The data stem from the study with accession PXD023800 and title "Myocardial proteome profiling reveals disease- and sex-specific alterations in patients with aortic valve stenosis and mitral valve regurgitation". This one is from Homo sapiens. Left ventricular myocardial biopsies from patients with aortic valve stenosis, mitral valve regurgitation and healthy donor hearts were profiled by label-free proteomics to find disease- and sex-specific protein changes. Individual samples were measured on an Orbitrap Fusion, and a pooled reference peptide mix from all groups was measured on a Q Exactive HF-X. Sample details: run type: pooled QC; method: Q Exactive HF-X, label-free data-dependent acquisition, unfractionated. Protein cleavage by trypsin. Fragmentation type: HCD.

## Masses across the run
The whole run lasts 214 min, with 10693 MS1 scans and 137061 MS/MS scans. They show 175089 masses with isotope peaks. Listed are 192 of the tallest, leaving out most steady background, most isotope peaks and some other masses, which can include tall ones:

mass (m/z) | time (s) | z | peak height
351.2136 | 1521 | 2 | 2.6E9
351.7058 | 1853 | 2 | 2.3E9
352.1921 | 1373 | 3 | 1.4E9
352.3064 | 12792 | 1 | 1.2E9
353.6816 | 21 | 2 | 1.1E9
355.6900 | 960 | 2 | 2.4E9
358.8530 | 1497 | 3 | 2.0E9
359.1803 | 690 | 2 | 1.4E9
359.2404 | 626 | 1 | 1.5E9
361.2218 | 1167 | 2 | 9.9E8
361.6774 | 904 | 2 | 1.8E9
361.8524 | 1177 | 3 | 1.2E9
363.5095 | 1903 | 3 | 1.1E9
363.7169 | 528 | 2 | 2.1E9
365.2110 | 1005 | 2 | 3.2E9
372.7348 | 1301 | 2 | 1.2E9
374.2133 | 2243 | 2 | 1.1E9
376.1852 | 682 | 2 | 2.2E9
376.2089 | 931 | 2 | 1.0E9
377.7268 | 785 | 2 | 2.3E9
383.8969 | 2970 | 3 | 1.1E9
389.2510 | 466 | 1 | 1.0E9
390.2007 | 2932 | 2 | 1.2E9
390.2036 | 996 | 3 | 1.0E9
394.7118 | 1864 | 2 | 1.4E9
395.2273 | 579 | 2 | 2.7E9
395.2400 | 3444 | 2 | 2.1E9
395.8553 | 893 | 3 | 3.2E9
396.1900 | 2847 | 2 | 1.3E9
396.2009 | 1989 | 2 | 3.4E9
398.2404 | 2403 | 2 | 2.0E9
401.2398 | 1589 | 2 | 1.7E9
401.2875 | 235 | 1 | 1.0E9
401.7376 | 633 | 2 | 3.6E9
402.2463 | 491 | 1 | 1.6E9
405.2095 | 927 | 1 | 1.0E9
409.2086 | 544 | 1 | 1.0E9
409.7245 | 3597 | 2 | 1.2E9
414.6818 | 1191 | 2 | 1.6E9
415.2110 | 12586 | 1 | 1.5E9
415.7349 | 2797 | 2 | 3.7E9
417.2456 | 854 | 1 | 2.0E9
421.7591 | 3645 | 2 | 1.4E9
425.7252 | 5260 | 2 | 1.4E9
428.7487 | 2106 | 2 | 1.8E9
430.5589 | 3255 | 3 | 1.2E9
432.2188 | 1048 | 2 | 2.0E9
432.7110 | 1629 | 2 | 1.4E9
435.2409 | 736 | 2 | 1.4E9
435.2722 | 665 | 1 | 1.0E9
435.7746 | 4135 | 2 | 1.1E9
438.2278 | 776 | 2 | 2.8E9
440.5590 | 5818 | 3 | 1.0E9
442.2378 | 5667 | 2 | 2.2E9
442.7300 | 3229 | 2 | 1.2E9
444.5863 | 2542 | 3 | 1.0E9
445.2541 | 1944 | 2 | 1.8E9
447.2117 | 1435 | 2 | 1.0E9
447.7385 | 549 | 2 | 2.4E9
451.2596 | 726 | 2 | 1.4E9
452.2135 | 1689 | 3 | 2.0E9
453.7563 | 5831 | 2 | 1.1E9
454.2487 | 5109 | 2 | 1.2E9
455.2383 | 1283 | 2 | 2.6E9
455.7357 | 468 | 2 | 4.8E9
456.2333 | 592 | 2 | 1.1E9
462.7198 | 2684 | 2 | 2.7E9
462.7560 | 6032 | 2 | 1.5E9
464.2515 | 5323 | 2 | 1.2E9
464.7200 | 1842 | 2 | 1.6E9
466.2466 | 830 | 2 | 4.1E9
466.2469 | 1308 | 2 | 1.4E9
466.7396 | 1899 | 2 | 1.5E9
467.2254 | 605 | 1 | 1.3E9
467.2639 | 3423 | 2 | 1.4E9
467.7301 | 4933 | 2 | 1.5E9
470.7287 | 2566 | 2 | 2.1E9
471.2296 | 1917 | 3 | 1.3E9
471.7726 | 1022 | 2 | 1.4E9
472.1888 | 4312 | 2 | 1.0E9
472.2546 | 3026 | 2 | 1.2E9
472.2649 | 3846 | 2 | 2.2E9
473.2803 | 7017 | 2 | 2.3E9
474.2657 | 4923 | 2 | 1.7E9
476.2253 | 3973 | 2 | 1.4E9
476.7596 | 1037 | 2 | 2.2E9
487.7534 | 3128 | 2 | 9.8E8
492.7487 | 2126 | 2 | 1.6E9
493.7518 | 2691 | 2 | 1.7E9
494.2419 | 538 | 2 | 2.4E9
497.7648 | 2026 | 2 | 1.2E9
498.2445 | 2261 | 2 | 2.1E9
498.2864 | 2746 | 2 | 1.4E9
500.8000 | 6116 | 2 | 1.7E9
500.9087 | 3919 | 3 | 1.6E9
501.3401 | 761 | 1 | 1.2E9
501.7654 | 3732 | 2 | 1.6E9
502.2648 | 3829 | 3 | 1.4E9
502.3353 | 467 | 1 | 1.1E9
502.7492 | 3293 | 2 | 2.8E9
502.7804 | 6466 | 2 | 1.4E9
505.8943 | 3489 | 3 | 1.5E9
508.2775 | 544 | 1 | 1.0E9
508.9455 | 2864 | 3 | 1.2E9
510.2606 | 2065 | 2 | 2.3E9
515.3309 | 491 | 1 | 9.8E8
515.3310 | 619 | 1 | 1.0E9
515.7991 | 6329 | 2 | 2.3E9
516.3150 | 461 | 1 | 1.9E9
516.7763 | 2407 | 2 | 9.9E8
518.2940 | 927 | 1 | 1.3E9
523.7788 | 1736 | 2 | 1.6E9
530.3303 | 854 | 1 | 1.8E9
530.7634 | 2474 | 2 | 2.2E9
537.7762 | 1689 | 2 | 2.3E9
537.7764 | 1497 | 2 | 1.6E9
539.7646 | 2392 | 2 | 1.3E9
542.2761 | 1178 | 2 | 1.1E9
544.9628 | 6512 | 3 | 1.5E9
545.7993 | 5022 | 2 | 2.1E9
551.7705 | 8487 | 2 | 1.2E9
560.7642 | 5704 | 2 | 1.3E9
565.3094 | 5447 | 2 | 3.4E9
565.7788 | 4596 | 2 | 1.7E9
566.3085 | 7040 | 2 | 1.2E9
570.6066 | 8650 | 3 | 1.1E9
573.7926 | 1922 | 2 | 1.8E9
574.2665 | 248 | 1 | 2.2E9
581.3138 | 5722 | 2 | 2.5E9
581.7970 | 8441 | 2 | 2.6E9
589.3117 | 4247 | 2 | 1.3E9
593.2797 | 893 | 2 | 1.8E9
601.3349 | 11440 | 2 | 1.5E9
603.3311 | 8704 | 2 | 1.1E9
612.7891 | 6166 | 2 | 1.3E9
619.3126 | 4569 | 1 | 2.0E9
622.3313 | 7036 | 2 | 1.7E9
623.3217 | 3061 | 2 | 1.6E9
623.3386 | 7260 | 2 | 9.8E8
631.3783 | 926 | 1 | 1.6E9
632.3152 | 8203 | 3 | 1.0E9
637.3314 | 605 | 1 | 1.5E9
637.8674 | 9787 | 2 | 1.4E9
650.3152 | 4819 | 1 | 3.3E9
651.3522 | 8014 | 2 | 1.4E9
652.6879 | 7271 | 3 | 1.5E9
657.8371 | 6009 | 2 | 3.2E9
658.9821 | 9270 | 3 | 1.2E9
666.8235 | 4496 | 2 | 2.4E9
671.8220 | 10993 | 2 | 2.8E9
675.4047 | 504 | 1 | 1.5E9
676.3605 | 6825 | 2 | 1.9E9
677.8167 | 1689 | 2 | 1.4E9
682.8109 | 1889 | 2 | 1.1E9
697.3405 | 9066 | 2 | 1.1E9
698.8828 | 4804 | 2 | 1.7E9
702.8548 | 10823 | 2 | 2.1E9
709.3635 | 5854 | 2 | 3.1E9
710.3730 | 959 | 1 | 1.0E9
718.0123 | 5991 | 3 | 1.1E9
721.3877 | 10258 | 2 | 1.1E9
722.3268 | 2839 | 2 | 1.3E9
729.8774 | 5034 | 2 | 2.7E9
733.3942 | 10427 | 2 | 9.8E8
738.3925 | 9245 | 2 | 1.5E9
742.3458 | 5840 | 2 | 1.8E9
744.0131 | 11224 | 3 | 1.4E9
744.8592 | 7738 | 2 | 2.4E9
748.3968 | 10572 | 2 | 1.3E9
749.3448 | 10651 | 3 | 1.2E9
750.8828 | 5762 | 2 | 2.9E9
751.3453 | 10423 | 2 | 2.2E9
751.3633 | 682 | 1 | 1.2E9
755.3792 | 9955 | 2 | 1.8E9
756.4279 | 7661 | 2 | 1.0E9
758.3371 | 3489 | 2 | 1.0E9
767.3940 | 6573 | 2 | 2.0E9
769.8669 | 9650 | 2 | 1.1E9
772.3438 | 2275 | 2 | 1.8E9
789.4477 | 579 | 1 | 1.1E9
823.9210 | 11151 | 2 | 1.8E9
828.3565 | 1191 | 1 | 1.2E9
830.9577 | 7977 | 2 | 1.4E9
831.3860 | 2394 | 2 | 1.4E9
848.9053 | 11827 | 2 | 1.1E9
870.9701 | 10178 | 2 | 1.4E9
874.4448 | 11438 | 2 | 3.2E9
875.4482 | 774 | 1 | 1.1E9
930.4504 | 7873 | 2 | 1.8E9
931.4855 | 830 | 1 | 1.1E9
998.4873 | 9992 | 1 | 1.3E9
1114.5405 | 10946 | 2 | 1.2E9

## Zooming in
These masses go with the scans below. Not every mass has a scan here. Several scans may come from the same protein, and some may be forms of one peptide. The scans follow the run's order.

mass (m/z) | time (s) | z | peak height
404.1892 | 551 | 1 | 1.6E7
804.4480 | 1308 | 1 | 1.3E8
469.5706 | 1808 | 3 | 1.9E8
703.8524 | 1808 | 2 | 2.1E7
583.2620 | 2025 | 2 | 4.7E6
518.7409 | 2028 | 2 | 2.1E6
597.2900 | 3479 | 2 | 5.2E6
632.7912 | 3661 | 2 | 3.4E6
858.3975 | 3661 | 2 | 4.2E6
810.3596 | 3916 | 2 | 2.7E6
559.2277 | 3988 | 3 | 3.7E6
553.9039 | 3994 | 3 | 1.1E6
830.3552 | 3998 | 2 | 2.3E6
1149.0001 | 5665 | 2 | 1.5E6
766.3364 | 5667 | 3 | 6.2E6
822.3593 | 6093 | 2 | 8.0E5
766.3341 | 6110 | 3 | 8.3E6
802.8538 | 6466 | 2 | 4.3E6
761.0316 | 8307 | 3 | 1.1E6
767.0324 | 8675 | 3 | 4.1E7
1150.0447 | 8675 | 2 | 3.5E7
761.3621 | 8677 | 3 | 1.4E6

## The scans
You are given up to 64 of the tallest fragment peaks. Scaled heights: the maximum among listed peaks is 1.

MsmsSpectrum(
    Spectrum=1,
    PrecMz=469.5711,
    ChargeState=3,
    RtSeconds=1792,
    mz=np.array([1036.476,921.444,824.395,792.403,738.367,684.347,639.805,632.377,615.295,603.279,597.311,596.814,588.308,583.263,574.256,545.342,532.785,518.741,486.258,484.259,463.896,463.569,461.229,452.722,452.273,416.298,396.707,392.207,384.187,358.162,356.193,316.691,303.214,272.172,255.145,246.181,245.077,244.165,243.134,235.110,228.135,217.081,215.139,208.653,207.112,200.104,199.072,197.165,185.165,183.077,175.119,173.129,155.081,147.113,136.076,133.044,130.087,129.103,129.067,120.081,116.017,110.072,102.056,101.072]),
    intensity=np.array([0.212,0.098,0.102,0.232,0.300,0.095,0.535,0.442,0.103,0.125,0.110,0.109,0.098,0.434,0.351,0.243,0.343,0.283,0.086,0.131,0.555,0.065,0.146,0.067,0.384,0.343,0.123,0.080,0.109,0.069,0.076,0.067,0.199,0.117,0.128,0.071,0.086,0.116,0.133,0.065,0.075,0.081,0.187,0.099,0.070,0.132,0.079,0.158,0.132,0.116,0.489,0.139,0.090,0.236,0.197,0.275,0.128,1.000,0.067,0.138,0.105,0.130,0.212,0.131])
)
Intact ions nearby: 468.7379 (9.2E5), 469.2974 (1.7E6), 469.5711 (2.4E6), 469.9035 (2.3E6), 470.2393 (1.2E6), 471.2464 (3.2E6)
Peptide candidates:
  KLEDEC[+57.0215]SELKR: firm, 99%
Fragment matches: immonium E (102.056), immonium C(cam) (133.044), y1 (175.119), internal SE-H2O (199.072), y3 2+ (208.653), internal LE-CO (215.139), internal SE (217.081), internal LE (243.134), internal ED (245.077), y2 (303.214), y5 2+ (316.691), internal LED (358.162), y6 2+ (396.707), y3 (416.298), y7 2+ (461.229), precursor-H2O 3+ (463.569), precursor-NH3 3+ (463.896), b4 (486.258), y8 2+ (518.741), y4 (545.342), y9-H2O 2+ (574.256), y9 2+ (583.263), b5 (615.295), y5 (632.377), y10 2+ (639.805), y6 (792.403), y7 (921.444), y8 (1036.476)

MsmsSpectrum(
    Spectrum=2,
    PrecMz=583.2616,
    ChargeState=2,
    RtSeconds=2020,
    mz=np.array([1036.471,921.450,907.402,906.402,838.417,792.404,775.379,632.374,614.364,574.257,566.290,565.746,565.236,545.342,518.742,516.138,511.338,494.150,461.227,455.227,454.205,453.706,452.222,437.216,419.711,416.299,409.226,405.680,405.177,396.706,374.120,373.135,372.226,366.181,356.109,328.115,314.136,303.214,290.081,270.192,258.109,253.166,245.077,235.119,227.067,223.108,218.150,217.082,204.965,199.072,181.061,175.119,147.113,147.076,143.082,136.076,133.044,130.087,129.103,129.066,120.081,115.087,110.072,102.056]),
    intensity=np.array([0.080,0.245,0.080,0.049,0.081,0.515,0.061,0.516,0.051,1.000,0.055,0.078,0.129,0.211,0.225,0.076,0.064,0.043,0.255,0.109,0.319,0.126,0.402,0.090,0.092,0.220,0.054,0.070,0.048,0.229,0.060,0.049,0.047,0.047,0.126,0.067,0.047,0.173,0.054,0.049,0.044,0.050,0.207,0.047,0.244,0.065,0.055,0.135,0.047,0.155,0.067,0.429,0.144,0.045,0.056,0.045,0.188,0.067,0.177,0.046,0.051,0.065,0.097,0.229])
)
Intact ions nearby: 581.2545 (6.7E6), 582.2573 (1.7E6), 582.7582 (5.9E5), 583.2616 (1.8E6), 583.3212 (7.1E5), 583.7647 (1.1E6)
Against scan 1, the neutral mass is about 241.18 Da lighter. The peaks in common include that scan's y4, y5, y6, y6 2+, y7, y7 2+, y8 and y8 2+. Moved by the same mass: that scan's b4 to 245.077 (b2 here), b5 to 374.120 (b3 here).
Peptide candidates:
  EDEC[+57.0215]SELKR: firm, 99%
Fragment matches: a1 (102.056), immonium C(cam) (133.044), y1 (175.119), a2 (217.082), b2-H2O (227.067), b2 (245.077), internal EC[+57.0215] (290.081), y2 (303.214), b3-H2O (356.109), b3 (374.120), y6 2+ (396.706), y3 (416.299), y7-H2O 2+ (452.222), y7 2+ (461.227), b4-H2O (516.138), y8 2+ (518.742), y4 (545.342), precursor-H2O 2+ (574.257), y5-H2O (614.364), y5 (632.374), y6-NH3 (775.379), y6 (792.404), y7 (921.450), y8 (1036.471)

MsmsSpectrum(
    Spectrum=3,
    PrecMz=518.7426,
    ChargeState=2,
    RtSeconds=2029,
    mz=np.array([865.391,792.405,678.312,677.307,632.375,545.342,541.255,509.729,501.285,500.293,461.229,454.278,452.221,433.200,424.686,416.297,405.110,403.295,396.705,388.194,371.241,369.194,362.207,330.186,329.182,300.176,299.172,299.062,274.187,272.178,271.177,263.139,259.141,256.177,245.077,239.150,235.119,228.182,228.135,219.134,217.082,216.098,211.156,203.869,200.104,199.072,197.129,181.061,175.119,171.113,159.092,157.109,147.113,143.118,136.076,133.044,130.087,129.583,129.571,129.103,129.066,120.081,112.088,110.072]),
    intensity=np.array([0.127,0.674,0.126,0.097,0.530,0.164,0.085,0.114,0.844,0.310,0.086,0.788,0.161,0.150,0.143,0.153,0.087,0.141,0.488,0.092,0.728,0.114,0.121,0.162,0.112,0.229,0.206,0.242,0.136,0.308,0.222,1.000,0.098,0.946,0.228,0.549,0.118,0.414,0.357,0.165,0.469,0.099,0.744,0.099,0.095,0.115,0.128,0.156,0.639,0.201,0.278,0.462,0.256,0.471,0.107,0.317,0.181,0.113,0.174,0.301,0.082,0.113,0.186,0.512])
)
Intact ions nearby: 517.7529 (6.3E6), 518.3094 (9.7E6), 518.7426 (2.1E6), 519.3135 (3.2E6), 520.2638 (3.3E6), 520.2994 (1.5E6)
Against scan 2, this peptide measures about 129.04 Da lighter. The peaks in common include that scan's y1, y3, y4, y5, y6, y6 2+ and y7 2+. Shifted by that mass: scan 2's b3 to 245.077 (b2 here).
Peptide candidates:
  DEC[+57.0215]SELKR: firm, 99%
Fragment matches: immonium R-NH3 (112.088), immonium C(cam) (133.044), y1-H2O (157.109), y1 (175.119), a2 (217.082), b2 (245.077), y6-NH3 2+ (388.194), y6 2+ (396.705), b3 (405.110), y3 (416.297), y7-H2O 2+ (452.221), y7 2+ (461.229), y4 (545.342), y5 (632.375), y6 (792.405)

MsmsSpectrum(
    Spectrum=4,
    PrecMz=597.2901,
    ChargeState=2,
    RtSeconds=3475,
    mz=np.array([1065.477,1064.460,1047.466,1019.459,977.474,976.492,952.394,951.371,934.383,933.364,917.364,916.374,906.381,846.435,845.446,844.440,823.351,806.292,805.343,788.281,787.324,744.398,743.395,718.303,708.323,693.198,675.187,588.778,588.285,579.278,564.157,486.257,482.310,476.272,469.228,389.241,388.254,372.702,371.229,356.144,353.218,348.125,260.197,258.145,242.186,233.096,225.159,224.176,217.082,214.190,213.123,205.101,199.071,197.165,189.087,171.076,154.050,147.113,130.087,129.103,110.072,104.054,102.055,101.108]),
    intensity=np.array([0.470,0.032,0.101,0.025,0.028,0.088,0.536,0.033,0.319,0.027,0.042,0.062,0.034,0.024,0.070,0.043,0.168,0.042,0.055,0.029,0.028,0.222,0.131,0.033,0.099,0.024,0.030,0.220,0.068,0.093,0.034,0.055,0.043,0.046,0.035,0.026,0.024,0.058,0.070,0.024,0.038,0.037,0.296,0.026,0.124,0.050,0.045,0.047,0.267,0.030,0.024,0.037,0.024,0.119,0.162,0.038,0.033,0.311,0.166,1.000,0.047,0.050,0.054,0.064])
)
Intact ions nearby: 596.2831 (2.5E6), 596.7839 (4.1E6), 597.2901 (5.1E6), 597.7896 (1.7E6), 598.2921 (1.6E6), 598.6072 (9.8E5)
Relative to scan 1, this peptide measures about 213.13 Da lighter. Recurring here: that scan's b4. Moved by the same mass: scan 1's y6 to 579.278 (y5 here), y7 to 708.323 (y6 here), y8 to 823.351 (y7 here).
Peptide candidates:
  KLEDECSELK: firm, 99%
Fragment matches: a1 (101.108), immonium E (102.055), y1-H2O (129.103), y1-NH3 (130.087), y1 (147.113), internal SE-CO (189.087), internal SE-H2O (199.071), a2 (214.190), internal SE (217.082), b2-H2O (224.176), b2-NH3 (225.159), b2 (242.186), y2 (260.197), b3-H2O (353.218), b3 (371.229), y3 (389.241), b4-NH3 (469.228), y4 (476.272), b4 (486.257), y5 (579.278), precursor-H2O 2+ (588.285), precursor-NH3 2+ (588.778), y6 (708.323), b6 (718.303), b7-H2O (787.324), b7 (805.343), y7 (823.351), b8-H2O (916.374), b8-NH3 (917.364), b8 (934.383), y8 (952.394), b9 (1047.466), y9 (1065.477)

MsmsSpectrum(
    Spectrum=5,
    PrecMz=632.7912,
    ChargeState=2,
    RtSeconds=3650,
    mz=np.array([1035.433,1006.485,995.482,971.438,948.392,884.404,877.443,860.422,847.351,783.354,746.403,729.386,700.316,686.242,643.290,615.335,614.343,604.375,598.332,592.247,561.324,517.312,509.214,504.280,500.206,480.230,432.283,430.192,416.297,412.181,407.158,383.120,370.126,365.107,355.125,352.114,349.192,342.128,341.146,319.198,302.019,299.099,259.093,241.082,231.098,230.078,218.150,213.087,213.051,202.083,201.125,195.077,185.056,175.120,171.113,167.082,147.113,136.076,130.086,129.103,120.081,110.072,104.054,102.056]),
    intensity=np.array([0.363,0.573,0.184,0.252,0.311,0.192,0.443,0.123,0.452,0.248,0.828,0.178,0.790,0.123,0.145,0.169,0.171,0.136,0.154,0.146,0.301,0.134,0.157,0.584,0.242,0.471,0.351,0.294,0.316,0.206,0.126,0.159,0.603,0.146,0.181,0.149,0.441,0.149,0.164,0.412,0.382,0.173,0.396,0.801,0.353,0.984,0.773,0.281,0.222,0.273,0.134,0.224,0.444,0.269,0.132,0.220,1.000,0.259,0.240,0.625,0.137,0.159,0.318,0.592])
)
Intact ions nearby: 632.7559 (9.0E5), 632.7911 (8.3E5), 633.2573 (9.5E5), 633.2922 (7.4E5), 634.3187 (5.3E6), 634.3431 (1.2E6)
Peptide candidates:
  EEEMNAELTAK: firm, 99%
Fragment matches: a1 (102.056), immonium M (104.054), y1-H2O (129.103), y1-NH3 (130.086), y1 (147.113), y2-NH3 (201.125), y2 (218.150), a2 (231.098), b2-H2O (241.082), b2 (259.093), y3 (319.198), b3-H2O (370.126), y4 (432.283), y5 (561.324), y6-NH3 (615.335), b6-H2O (686.242), y7-NH3 (729.386), y7 (746.403), y8-NH3 (860.422), y8 (877.443), y9 (1006.485)

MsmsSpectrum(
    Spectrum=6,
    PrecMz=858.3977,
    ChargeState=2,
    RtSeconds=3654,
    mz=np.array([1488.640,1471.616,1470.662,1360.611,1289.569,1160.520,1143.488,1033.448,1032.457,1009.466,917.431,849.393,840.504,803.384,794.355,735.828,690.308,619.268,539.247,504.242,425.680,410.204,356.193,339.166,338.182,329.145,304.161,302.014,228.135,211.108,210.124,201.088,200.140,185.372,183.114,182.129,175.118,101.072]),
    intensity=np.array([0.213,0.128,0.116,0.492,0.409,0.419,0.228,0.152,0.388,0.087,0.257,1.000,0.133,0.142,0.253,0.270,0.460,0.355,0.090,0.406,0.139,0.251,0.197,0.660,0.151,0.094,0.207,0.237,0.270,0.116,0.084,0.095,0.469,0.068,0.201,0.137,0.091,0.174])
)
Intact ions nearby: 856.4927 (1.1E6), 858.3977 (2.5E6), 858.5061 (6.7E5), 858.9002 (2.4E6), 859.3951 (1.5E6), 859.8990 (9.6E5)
Peptide candidates:
  QVQAEQDNLADAEER: firm, 99%
Fragment matches: a1 (101.072), y1 (175.118), a2 (200.140), internal AE (201.088), b2-H2O (210.124), b2-NH3 (211.108), b2 (228.135), y2 (304.161), internal QAE (329.145), b3-H2O (338.182), b3-NH3 (339.166), b3 (356.193), b4-NH3 (410.204), y4 (504.242), b5-NH3 (539.247), y5 (619.268), y6 (690.308), y13-H2O 2+ (735.828), y14 2+ (794.355), y7 (803.384), precursor-H2O 2+ (849.393), y8 (917.431), b9-NH3 (1009.466), y9 (1032.457), y10-NH3 (1143.488), y10 (1160.520), y11 (1289.569), y12 (1360.611), y13-H2O (1470.662), y13-NH3 (1471.616), y13 (1488.640)

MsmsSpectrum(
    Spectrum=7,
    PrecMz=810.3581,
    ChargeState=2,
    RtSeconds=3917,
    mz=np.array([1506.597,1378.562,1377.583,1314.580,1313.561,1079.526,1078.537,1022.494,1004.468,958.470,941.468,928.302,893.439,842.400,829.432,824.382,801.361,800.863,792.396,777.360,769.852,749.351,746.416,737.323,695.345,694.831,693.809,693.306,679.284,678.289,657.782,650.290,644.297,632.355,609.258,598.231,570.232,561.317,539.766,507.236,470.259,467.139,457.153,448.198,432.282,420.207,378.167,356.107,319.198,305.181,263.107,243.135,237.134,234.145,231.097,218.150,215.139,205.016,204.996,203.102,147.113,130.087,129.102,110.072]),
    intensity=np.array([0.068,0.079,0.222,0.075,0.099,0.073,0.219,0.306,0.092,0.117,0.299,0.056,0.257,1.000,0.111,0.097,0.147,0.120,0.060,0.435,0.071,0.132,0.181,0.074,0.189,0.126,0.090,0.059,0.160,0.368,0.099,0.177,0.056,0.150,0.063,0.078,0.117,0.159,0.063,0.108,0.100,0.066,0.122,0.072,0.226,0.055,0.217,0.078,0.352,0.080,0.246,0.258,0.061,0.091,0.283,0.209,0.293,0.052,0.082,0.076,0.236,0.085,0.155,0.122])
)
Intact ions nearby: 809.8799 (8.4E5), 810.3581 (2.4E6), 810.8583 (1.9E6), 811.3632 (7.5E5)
Peptide candidates:
  LED[-18.0106]EEEM[+15.9949]NAELTAK: tentative, 45%
  LEDEE[-18.0106]EM[+15.9949]NAELTAK: speculative, 20%
  LEDE[-18.0106]EEM[+15.9949]NAELTAK: speculative, 20%
Fragment matches (best match): y1-H2O (129.102), y1-NH3 (130.087), y1 (147.113), a2 (215.139), y2 (218.150), b2 (243.135), y3 (319.198), internal ED[-18.0106]E (356.107), y4 (432.282), y5 (561.317), b5 (598.231), y6 (632.355), y7 (746.416), precursor-H2O 2+ (801.361), y8 (893.439), y9-H2O (1004.468), y9 (1022.494), y12 (1377.583), y13 (1506.597)

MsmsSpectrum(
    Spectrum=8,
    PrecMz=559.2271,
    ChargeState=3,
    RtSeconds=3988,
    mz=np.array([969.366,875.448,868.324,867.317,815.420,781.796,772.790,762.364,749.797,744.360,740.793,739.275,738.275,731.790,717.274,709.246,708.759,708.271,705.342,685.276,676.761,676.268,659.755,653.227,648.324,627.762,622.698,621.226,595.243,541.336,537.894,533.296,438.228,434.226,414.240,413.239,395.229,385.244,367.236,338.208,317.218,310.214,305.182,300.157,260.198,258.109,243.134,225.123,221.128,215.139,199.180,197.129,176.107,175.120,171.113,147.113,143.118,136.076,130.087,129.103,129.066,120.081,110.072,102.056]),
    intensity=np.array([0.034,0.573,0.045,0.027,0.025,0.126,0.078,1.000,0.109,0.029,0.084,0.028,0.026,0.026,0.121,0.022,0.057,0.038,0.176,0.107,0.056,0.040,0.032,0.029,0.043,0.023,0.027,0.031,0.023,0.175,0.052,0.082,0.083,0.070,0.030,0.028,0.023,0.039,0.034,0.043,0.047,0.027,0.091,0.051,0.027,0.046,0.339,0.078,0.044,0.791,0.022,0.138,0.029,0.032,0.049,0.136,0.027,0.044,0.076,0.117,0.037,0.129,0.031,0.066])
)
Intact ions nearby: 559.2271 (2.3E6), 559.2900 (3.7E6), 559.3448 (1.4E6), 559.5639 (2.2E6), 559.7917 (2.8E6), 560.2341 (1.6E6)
Peptide candidates:
  LEDEEEM[+15.9949]NAELTAK, carrying a calcium ion in place of two protons (+37.947 Da) at an undetermined site: tentative, 40%
  something else: tentative, 60%
Fragment matches: immonium E (102.056), y1-H2O (129.103), y1-NH3 (130.087), y1 (147.113), a2 (215.139), b2-H2O (225.123), b2 (243.134), precursor-CH4SO 3+ (537.894), y10 2+ (595.243), y11-CH4SO 2+ (627.762), y11 2+ (659.755), y12-CH4SO 2+ (685.276), y12-H2O 2+ (708.271), y12-NH3 2+ (708.759), y12 2+ (717.274), y13-CH4SO 2+ (749.797), y13-H2O 2+ (772.790), y13 2+ (781.796)

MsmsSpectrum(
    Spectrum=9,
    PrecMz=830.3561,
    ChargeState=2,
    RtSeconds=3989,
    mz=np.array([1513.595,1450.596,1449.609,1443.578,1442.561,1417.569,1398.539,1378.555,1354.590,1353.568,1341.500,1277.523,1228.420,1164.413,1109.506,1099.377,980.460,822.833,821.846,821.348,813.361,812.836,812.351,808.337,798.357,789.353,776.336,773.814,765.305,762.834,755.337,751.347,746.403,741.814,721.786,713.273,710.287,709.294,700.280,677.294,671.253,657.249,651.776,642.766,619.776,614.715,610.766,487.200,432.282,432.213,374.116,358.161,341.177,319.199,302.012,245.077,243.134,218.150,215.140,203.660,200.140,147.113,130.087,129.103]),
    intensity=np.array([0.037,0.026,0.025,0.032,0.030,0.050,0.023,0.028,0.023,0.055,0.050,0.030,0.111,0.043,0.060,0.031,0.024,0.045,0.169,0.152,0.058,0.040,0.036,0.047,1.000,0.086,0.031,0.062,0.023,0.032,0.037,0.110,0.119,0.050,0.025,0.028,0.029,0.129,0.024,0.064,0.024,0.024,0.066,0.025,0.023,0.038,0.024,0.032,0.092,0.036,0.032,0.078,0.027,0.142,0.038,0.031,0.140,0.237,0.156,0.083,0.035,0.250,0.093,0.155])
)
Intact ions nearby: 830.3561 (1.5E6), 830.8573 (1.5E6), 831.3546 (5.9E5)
Against scan 5, the neutral mass is about 395.13 Da heavier. Shared peaks include scan 5's y1, y2, y3, y4 and y7.
Peptide candidates:
  LEDEEEM[+15.9949]NAELTAK plus a sodium ion in place of a proton (+21.982 Da), site not determined: good, 90%
Fragment matches: y1-H2O (129.103), y1-NH3 (130.087), y1 (147.113), y2-H2O (200.140), a2 (215.140), y2 (218.150), b2 (243.134), internal ED (245.077), y3 (319.199), b3 (358.161), y4 (432.282), b4 (487.200), y11-CH4SO 2+ (619.776), y11-H2O 2+ (642.766), y11 2+ (651.776), y12-CH4SO 2+ (677.294), y12-H2O 2+ (700.280), y12 2+ (709.294), y13-CH4SO 2+ (741.814), y7 (746.403), y13-NH3 2+ (765.305), y13 2+ (773.814), precursor-CH4SO 2+ (798.357), precursor-H2O 2+ (821.348), precursor-NH3 2+ (821.846), b9 (1099.377), y10-CH4SO (1109.506), b10 (1228.420), b11 (1341.500), b12-CH4SO (1378.555), y12 (1417.569), b12 (1442.561), b13 (1513.595)

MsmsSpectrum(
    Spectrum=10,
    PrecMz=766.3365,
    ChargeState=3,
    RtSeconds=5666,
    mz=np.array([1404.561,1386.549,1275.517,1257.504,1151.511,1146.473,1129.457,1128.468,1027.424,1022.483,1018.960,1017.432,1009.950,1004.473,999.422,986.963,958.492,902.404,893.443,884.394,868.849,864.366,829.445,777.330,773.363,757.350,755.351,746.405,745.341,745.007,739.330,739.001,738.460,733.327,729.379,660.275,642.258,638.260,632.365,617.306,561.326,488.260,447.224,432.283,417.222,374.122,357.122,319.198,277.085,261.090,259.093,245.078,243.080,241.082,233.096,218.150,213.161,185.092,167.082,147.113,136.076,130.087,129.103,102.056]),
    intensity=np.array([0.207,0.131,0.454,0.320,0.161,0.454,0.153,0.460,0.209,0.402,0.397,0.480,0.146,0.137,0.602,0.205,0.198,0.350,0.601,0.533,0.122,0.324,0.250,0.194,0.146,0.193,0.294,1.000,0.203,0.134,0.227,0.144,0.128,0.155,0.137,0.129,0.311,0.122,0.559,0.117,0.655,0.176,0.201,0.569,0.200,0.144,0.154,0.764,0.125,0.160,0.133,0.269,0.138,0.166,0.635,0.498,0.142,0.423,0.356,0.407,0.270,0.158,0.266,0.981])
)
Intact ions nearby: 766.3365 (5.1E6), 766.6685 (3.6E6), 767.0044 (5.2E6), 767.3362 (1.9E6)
Relative to scan 9, this peptide measures about 637.29 Da heavier. Shared peaks include that scan's y1, y2, y3, y4 and y7.
Peptide candidates:
  EMNERLEDEEEM[+15.9949]NAELTAK: firm, 99%
Fragment matches: a1 (102.056), y1-H2O (129.103), y1-NH3 (130.087), y1 (147.113), y2 (218.150), a2 (233.096), internal EE-H2O (241.082), b2-H2O (243.080), internal ED (245.078), internal EE (259.093), b2 (261.090), internal EM[+15.9949] (277.085), y3 (319.198), b3-H2O (357.122), internal EDE (374.122), y4 (432.283), y8 2+ (447.224), y5 (561.326), y6 (632.365), b10 2+ (638.260), b5 (660.275), y7-NH3 (729.379), precursor-CH4SO 3+ (745.007), precursor-CH4SO 3+ iso1 (745.341), y7 (746.405), b6-H2O (755.351), b6 (773.363), y8-CH4SO (829.445), b14 2+ (868.849), b7-H2O (884.394), y8 (893.443), b7 (902.404), y9-CH4SO (958.492), y17-CH4SO 2+ (986.963), b8-H2O (999.422), y9-H2O (1004.473), y17-H2O 2+ (1009.950), b8 (1017.432), y17 2+ (1018.960), y9 (1022.483), b9-H2O (1128.468), b9-NH3 (1129.457), b9 (1146.473), b10-H2O (1257.504), b10 (1275.517), b11-H2O (1386.549), b11 (1404.561)

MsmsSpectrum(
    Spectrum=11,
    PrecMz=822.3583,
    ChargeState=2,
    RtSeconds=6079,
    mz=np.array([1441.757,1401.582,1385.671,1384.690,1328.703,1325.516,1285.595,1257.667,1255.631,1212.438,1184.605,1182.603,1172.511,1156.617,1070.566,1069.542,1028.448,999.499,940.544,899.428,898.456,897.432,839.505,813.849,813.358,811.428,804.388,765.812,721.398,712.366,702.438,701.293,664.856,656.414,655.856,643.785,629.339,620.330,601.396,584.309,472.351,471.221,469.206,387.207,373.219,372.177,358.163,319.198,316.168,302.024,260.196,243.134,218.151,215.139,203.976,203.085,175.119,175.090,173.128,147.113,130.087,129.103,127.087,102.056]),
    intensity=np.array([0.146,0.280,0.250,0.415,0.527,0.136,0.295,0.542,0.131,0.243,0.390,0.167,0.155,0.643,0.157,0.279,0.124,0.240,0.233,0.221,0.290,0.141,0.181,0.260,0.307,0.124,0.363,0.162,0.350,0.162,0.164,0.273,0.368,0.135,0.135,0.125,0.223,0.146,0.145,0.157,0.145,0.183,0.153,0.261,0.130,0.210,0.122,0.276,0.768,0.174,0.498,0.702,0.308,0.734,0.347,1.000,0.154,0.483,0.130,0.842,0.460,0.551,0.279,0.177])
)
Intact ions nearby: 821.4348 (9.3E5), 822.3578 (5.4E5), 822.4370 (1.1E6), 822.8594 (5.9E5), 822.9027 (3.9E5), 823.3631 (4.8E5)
Compared with scan 9, this peptide measures about 16.00 Da lighter. Shared peaks include scan 9's b2, b3, y1, y2 and y3. Shifted by that mass, divided by the ion's charge: scan 9's b10 to 1212.438, b11 to 1325.516, y11 2+ to 643.785, y12 to 1401.582, y12 2+ to 701.293.
Peptide candidates:
  LEDEEEMNAELTAK with a sodium ion in place of a proton (+21.982 Da); the site is not settled: good, 90%
Fragment matches: immonium E (102.056), y1-H2O (129.103), y1-NH3 (130.087), y1 (147.113), a2 (215.139), y2 (218.151), b2 (243.134), y3 (319.198), b3 (358.163), y11 2+ (643.785), y12 2+ (701.293), y13 2+ (765.812), precursor-H2O 2+ (813.358), precursor-NH3 2+ (813.849), y8 (899.428), b10 (1212.438), b11 (1325.516), y12 (1401.582)

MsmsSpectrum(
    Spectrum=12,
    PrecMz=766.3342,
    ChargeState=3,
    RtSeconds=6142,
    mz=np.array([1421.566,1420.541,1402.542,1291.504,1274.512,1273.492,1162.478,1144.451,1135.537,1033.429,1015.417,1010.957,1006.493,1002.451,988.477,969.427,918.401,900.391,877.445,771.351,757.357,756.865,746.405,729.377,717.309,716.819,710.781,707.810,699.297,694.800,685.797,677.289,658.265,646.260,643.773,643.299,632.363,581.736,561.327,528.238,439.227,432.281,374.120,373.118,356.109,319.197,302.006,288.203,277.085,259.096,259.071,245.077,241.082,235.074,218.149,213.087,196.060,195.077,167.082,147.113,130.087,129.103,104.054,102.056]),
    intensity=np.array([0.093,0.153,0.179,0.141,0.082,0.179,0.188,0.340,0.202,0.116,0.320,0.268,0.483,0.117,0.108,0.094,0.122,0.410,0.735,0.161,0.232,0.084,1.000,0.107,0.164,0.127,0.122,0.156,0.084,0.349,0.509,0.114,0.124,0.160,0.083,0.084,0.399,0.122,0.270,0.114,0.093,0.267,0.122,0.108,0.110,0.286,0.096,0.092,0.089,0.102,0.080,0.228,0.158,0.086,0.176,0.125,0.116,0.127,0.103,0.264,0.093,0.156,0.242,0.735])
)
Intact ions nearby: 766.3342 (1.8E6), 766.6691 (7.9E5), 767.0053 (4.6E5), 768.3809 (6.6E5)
The same precursor as scan 10, but 8 min later. A modification may sit on another residue here, which would move the fragments between the two sites. The peaks in common include scan 10's y1, y2, y3, y4, y5, y6 and y7.
Peptide candidates:
  EM[+15.9949]NERLEDEEEMNAELTAK: firm, 99%
Fragment matches: a1 (102.056), immonium M (104.054), y1-H2O (129.103), y1-NH3 (130.087), y1 (147.113), b2-CH4SO (213.087), y2 (218.149), internal ED (245.077), b2-H2O (259.071), b2 (277.085), y3 (319.197), internal EDE-H2O (356.109), b3-H2O (373.118), internal EDE (374.120), y4 (432.281), y8 2+ (439.227), y5 (561.327), b9 2+ (581.736), y6 (632.363), b10 2+ (646.260), b5-H2O (658.265), b11 2+ (710.781), y7-NH3 (729.377), y7 (746.405), b6-H2O (771.351), y8 (877.445), b7-H2O (900.391), b7 (918.401), b8-CH4SO (969.427), y9-H2O (988.477), y17-NH3 2+ (1002.451), y9 (1006.493), y17 2+ (1010.957), b8-H2O (1015.417), b8 (1033.429), y10 (1135.537), b9-H2O (1144.451), b9 (1162.478), b10-H2O (1273.492), b10 (1291.504), b11-H2O (1402.542), b11 (1420.541)

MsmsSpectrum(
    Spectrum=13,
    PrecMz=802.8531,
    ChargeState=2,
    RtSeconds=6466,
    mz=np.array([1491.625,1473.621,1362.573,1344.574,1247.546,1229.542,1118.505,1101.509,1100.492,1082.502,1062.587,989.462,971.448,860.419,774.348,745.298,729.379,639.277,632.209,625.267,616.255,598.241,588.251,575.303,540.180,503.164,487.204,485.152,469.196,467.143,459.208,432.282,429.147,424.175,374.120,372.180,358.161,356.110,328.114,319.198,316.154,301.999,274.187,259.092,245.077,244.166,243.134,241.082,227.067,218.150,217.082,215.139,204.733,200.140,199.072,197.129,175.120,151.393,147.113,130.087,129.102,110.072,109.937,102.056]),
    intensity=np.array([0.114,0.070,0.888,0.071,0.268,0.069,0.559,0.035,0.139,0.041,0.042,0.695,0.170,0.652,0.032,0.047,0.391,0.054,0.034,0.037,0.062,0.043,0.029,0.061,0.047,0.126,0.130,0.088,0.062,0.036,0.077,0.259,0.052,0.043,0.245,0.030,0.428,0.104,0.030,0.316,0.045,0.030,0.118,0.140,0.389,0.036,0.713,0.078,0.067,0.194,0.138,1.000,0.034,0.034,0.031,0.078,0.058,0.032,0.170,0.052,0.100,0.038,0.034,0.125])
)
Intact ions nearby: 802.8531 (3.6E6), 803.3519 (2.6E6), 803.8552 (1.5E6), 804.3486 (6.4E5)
Relative to scan 11, this peptide measures about 39.01 Da lighter. The peaks in common include that scan's b2, b3, y1, y2 and y3. Shifted by that mass: that scan's y8 to 860.419, y12 to 1362.573.
Peptide candidates:
  LEDEEEMN[-17.0265]AELTAK: fair, 70%
  something else: speculative, 30%
Fragment matches: immonium E (102.056), y1-H2O (129.102), y1-NH3 (130.087), y1 (147.113), y2-H2O (200.140), a2 (215.139), internal ED-CO (217.082), y2 (218.150), internal ED-H2O (227.067), internal EE-H2O (241.082), b2 (243.134), internal ED (245.077), internal EE (259.092), y3 (319.198), internal EDE-H2O (356.110), b3 (358.161), internal EDE (374.120), internal EMN[-17.0265]A (429.147), y4 (432.282), a4 (459.208), b4-H2O (469.196), b4 (487.204), internal EDEE (503.164), b5-H2O (598.241), y7 (729.379), y8 (860.419), y9-H2O (971.448), y9 (989.462), y10-H2O (1100.492), y10 (1118.505), y11-H2O (1229.542), y11 (1247.546), y12-H2O (1344.574), y12 (1362.573), y13 (1491.625)

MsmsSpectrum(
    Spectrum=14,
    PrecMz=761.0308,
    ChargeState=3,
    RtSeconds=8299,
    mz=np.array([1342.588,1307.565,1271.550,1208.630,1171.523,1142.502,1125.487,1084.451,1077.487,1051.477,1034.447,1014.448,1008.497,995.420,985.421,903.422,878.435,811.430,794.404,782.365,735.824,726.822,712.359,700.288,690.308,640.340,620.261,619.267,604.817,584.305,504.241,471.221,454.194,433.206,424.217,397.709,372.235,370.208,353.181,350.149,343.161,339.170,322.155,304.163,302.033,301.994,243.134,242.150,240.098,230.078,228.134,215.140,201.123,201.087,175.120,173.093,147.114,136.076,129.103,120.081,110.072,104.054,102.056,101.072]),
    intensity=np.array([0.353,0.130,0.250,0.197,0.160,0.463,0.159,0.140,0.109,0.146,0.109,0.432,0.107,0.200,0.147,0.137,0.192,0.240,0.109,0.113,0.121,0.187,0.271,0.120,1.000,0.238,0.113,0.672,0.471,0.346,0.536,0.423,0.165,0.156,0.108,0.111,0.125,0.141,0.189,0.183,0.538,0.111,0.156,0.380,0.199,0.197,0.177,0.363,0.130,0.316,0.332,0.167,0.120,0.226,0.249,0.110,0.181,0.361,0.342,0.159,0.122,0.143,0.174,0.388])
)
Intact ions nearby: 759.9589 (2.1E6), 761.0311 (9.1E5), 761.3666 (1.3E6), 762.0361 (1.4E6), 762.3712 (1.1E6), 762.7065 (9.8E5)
Compared with scan 6, the neutral mass is about 565.29 Da heavier. Shared peaks include that scan's y1, y2, y4, y5 and y6.
Peptide candidates:
  NDLQLQVQAEQD[-18.0106]NLADAEER: good, 85%
  something else: speculative, 15%
Fragment matches: immonium Q (101.072), immonium E (102.056), internal AE-CO (173.093), y1 (175.120), internal AE (201.087), internal QV (228.134), b2 (230.078), internal LQ (242.150), y2 (304.163), b3 (343.161), internal QLQ (370.208), y3 (433.206), b4-NH3 (454.194), b4 (471.221), y4 (504.241), b5 (584.305), y5 (619.267), y6 (690.308), b6 (712.359), y13-H2O 2+ (726.822), y13 2+ (735.824), b7-NH3 (794.404), b7 (811.430), y9 (1014.448), y10-NH3 (1125.487), y10 (1142.502), y11 (1271.550), y12 (1342.588)

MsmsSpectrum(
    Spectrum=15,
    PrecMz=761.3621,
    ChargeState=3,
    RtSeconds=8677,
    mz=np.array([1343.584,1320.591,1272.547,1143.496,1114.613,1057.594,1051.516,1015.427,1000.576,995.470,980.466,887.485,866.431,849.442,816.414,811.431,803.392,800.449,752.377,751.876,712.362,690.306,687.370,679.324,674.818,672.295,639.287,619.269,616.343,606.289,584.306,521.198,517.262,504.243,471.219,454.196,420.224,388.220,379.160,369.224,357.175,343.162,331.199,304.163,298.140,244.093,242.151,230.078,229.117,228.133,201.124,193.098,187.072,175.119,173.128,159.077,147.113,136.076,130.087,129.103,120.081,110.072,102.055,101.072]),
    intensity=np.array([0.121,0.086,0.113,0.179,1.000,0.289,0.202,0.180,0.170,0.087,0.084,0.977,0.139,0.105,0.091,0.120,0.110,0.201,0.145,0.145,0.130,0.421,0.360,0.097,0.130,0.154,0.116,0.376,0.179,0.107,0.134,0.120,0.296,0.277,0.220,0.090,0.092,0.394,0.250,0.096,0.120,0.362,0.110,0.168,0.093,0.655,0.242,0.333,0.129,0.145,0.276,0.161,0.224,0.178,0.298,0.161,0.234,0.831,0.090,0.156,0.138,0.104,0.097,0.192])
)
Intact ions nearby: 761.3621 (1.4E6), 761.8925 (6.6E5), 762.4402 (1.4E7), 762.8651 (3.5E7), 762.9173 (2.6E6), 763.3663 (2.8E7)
Peptide candidates:
  NDLQLQVQAEQDN[-17.0265]LADAEER: speculative, 35%
  something else: fair, 65%
Fragment matches: immonium Q (101.072), immonium E (102.055), y1 (175.119), b2 (230.078), y2 (304.163), b3 (343.162), internal DLQ (357.175), b4-NH3 (454.196), b4 (471.219), y4 (504.243), b5 (584.306), y5 (619.269), y12 2+ (672.295), y6 (690.306), b6 (712.362), y7 (803.392), b7 (811.431), y9 (1015.427), y10 (1143.496), y11 (1272.547), y12 (1343.584)

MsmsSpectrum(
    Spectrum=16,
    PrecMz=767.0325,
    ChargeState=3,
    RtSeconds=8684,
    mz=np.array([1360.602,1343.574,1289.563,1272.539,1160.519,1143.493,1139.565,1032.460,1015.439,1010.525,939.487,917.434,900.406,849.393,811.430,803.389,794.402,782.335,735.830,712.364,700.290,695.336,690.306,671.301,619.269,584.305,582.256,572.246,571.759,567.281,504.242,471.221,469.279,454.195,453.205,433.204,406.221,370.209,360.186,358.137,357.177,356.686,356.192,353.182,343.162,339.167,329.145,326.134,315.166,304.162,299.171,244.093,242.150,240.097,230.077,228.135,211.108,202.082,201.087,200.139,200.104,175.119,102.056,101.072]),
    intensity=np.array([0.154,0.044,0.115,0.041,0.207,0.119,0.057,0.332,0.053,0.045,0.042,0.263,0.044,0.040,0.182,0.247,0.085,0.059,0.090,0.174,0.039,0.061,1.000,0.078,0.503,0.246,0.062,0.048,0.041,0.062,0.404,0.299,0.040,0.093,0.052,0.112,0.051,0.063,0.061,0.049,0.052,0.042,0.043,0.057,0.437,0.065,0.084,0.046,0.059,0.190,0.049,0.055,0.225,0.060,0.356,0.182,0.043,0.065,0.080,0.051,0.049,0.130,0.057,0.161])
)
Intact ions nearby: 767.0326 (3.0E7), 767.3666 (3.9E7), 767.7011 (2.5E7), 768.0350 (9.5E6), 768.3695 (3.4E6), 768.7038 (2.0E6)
Against scan 14, this peptide measures about 18.01 Da heavier. Shared peaks include scan 14's b6, b7, y1, y2, y3, y4, y5 and y6. Moved by the same mass: that scan's y9 to 1032.460, y10 to 1160.519, y11 to 1289.563, y12 to 1360.602.
Peptide candidates:
  NDLQLQVQAEQDNLADAEER: firm, 99%
Fragment matches: immonium Q (101.072), immonium E (102.056), y1 (175.119), internal QA (200.104), internal QV-CO (200.139), internal AE (201.087), a2 (202.082), internal QV (228.135), b2 (230.077), internal LQ (242.150), internal QD (244.093), internal VQA (299.171), y2 (304.162), a3 (315.166), b3-NH3 (326.134), internal QAE (329.145), b3 (343.162), internal QVQ (356.192), internal DLQ (357.177), internal QDN (358.137), internal QLQ (370.209), y3 (433.204), b4-H2O (453.205), b4-NH3 (454.195), internal QLQV (469.279), b4 (471.221), y4 (504.242), b5-NH3 (567.281), y10-H2O 2+ (571.759), y10-NH3 2+ (572.246), b5 (584.305), y5 (619.269), y6 (690.306), b6-NH3 (695.336), b6 (712.364), y13-H2O 2+ (735.830), b7-NH3 (794.402), y7 (803.389), b7 (811.430), y15-H2O 2+ (849.393), y8-NH3 (900.406), y8 (917.434), b8 (939.487), b9 (1010.525), y9-NH3 (1015.439), y9 (1032.460), b10 (1139.565), y10-NH3 (1143.493), y10 (1160.519), y11-NH3 (1272.539), y11 (1289.563), y12-NH3 (1343.574), y12 (1360.602)

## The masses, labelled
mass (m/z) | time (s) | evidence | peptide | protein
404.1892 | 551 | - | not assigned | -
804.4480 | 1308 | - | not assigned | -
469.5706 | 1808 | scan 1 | KLEDEC[+57.0215]SELKR | MYH7
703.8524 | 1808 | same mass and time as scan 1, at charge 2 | KLEDEC[+57.0215]SELKR | MYH7
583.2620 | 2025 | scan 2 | EDEC[+57.0215]SELKR | MYH7
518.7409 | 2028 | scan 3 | DEC[+57.0215]SELKR | MYH7
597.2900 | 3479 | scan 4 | KLEDECSELK | MYH7 (or a close relative)
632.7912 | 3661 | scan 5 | EEEMNAELTAK | MYH7 (or a close relative)
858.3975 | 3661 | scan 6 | QVQAEQDNLADAEER | MYH7
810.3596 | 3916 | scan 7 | LED[-18.0106]EEEM[+15.9949]NAELTAK (site uncertain) | MYH7 (or a close relative)
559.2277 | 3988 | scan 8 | LEDEEEM[+15.9949]NAELTAK plus a calcium ion in place of two protons (+37.947 Da), site not determined (only a guess) | MYH7 (or a close relative), if the peptide is right
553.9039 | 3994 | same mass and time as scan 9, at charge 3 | LEDEEEM[+15.9949]NAELTAK with a sodium ion in place of a proton (+21.982 Da); the site is not settled | MYH7 (or a close relative)
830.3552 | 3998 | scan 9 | LEDEEEM[+15.9949]NAELTAK with a sodium ion in place of a proton (+21.982 Da) (unlocalised) | MYH7 (or a close relative)
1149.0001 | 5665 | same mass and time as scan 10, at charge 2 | EMNERLEDEEEM[+15.9949]NAELTAK | MYH7 (or a close relative)
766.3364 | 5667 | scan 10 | EMNERLEDEEEM[+15.9949]NAELTAK | MYH7 (or a close relative)
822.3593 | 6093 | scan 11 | LEDEEEMNAELTAK, carrying a sodium ion in place of a proton (+21.982 Da) at an undetermined site | MYH7 (or a close relative)
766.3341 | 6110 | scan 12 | EM[+15.9949]NERLEDEEEMNAELTAK | MYH7 (or a close relative)
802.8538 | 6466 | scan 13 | LEDEEEMN[-17.0265]AELTAK (uncertain) | MYH7 (or a close relative), if the peptide is right
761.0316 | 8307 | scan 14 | NDLQLQVQAEQD[-18.0106]NLADAEER | MYH7
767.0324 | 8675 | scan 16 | NDLQLQVQAEQDNLADAEER | MYH7
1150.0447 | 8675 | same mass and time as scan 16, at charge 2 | NDLQLQVQAEQDNLADAEER | MYH7
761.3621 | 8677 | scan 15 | NDLQLQVQAEQDN[-17.0265]LADAEER (only a guess) | MYH7, if the peptide is right

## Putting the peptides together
- Scans 1, 2, 3, 4, 5, 6, 7, 9, 10, 11, 12, 14 and 16: 9 peptides of Myosin-7 (MYH7, P12883). These scans cover residues 885-904, 921-939 and 942-952 of its 1935 residues. 4 of the peptides could also come from a close relative. Scans 8, 13 and 15 may belong here too.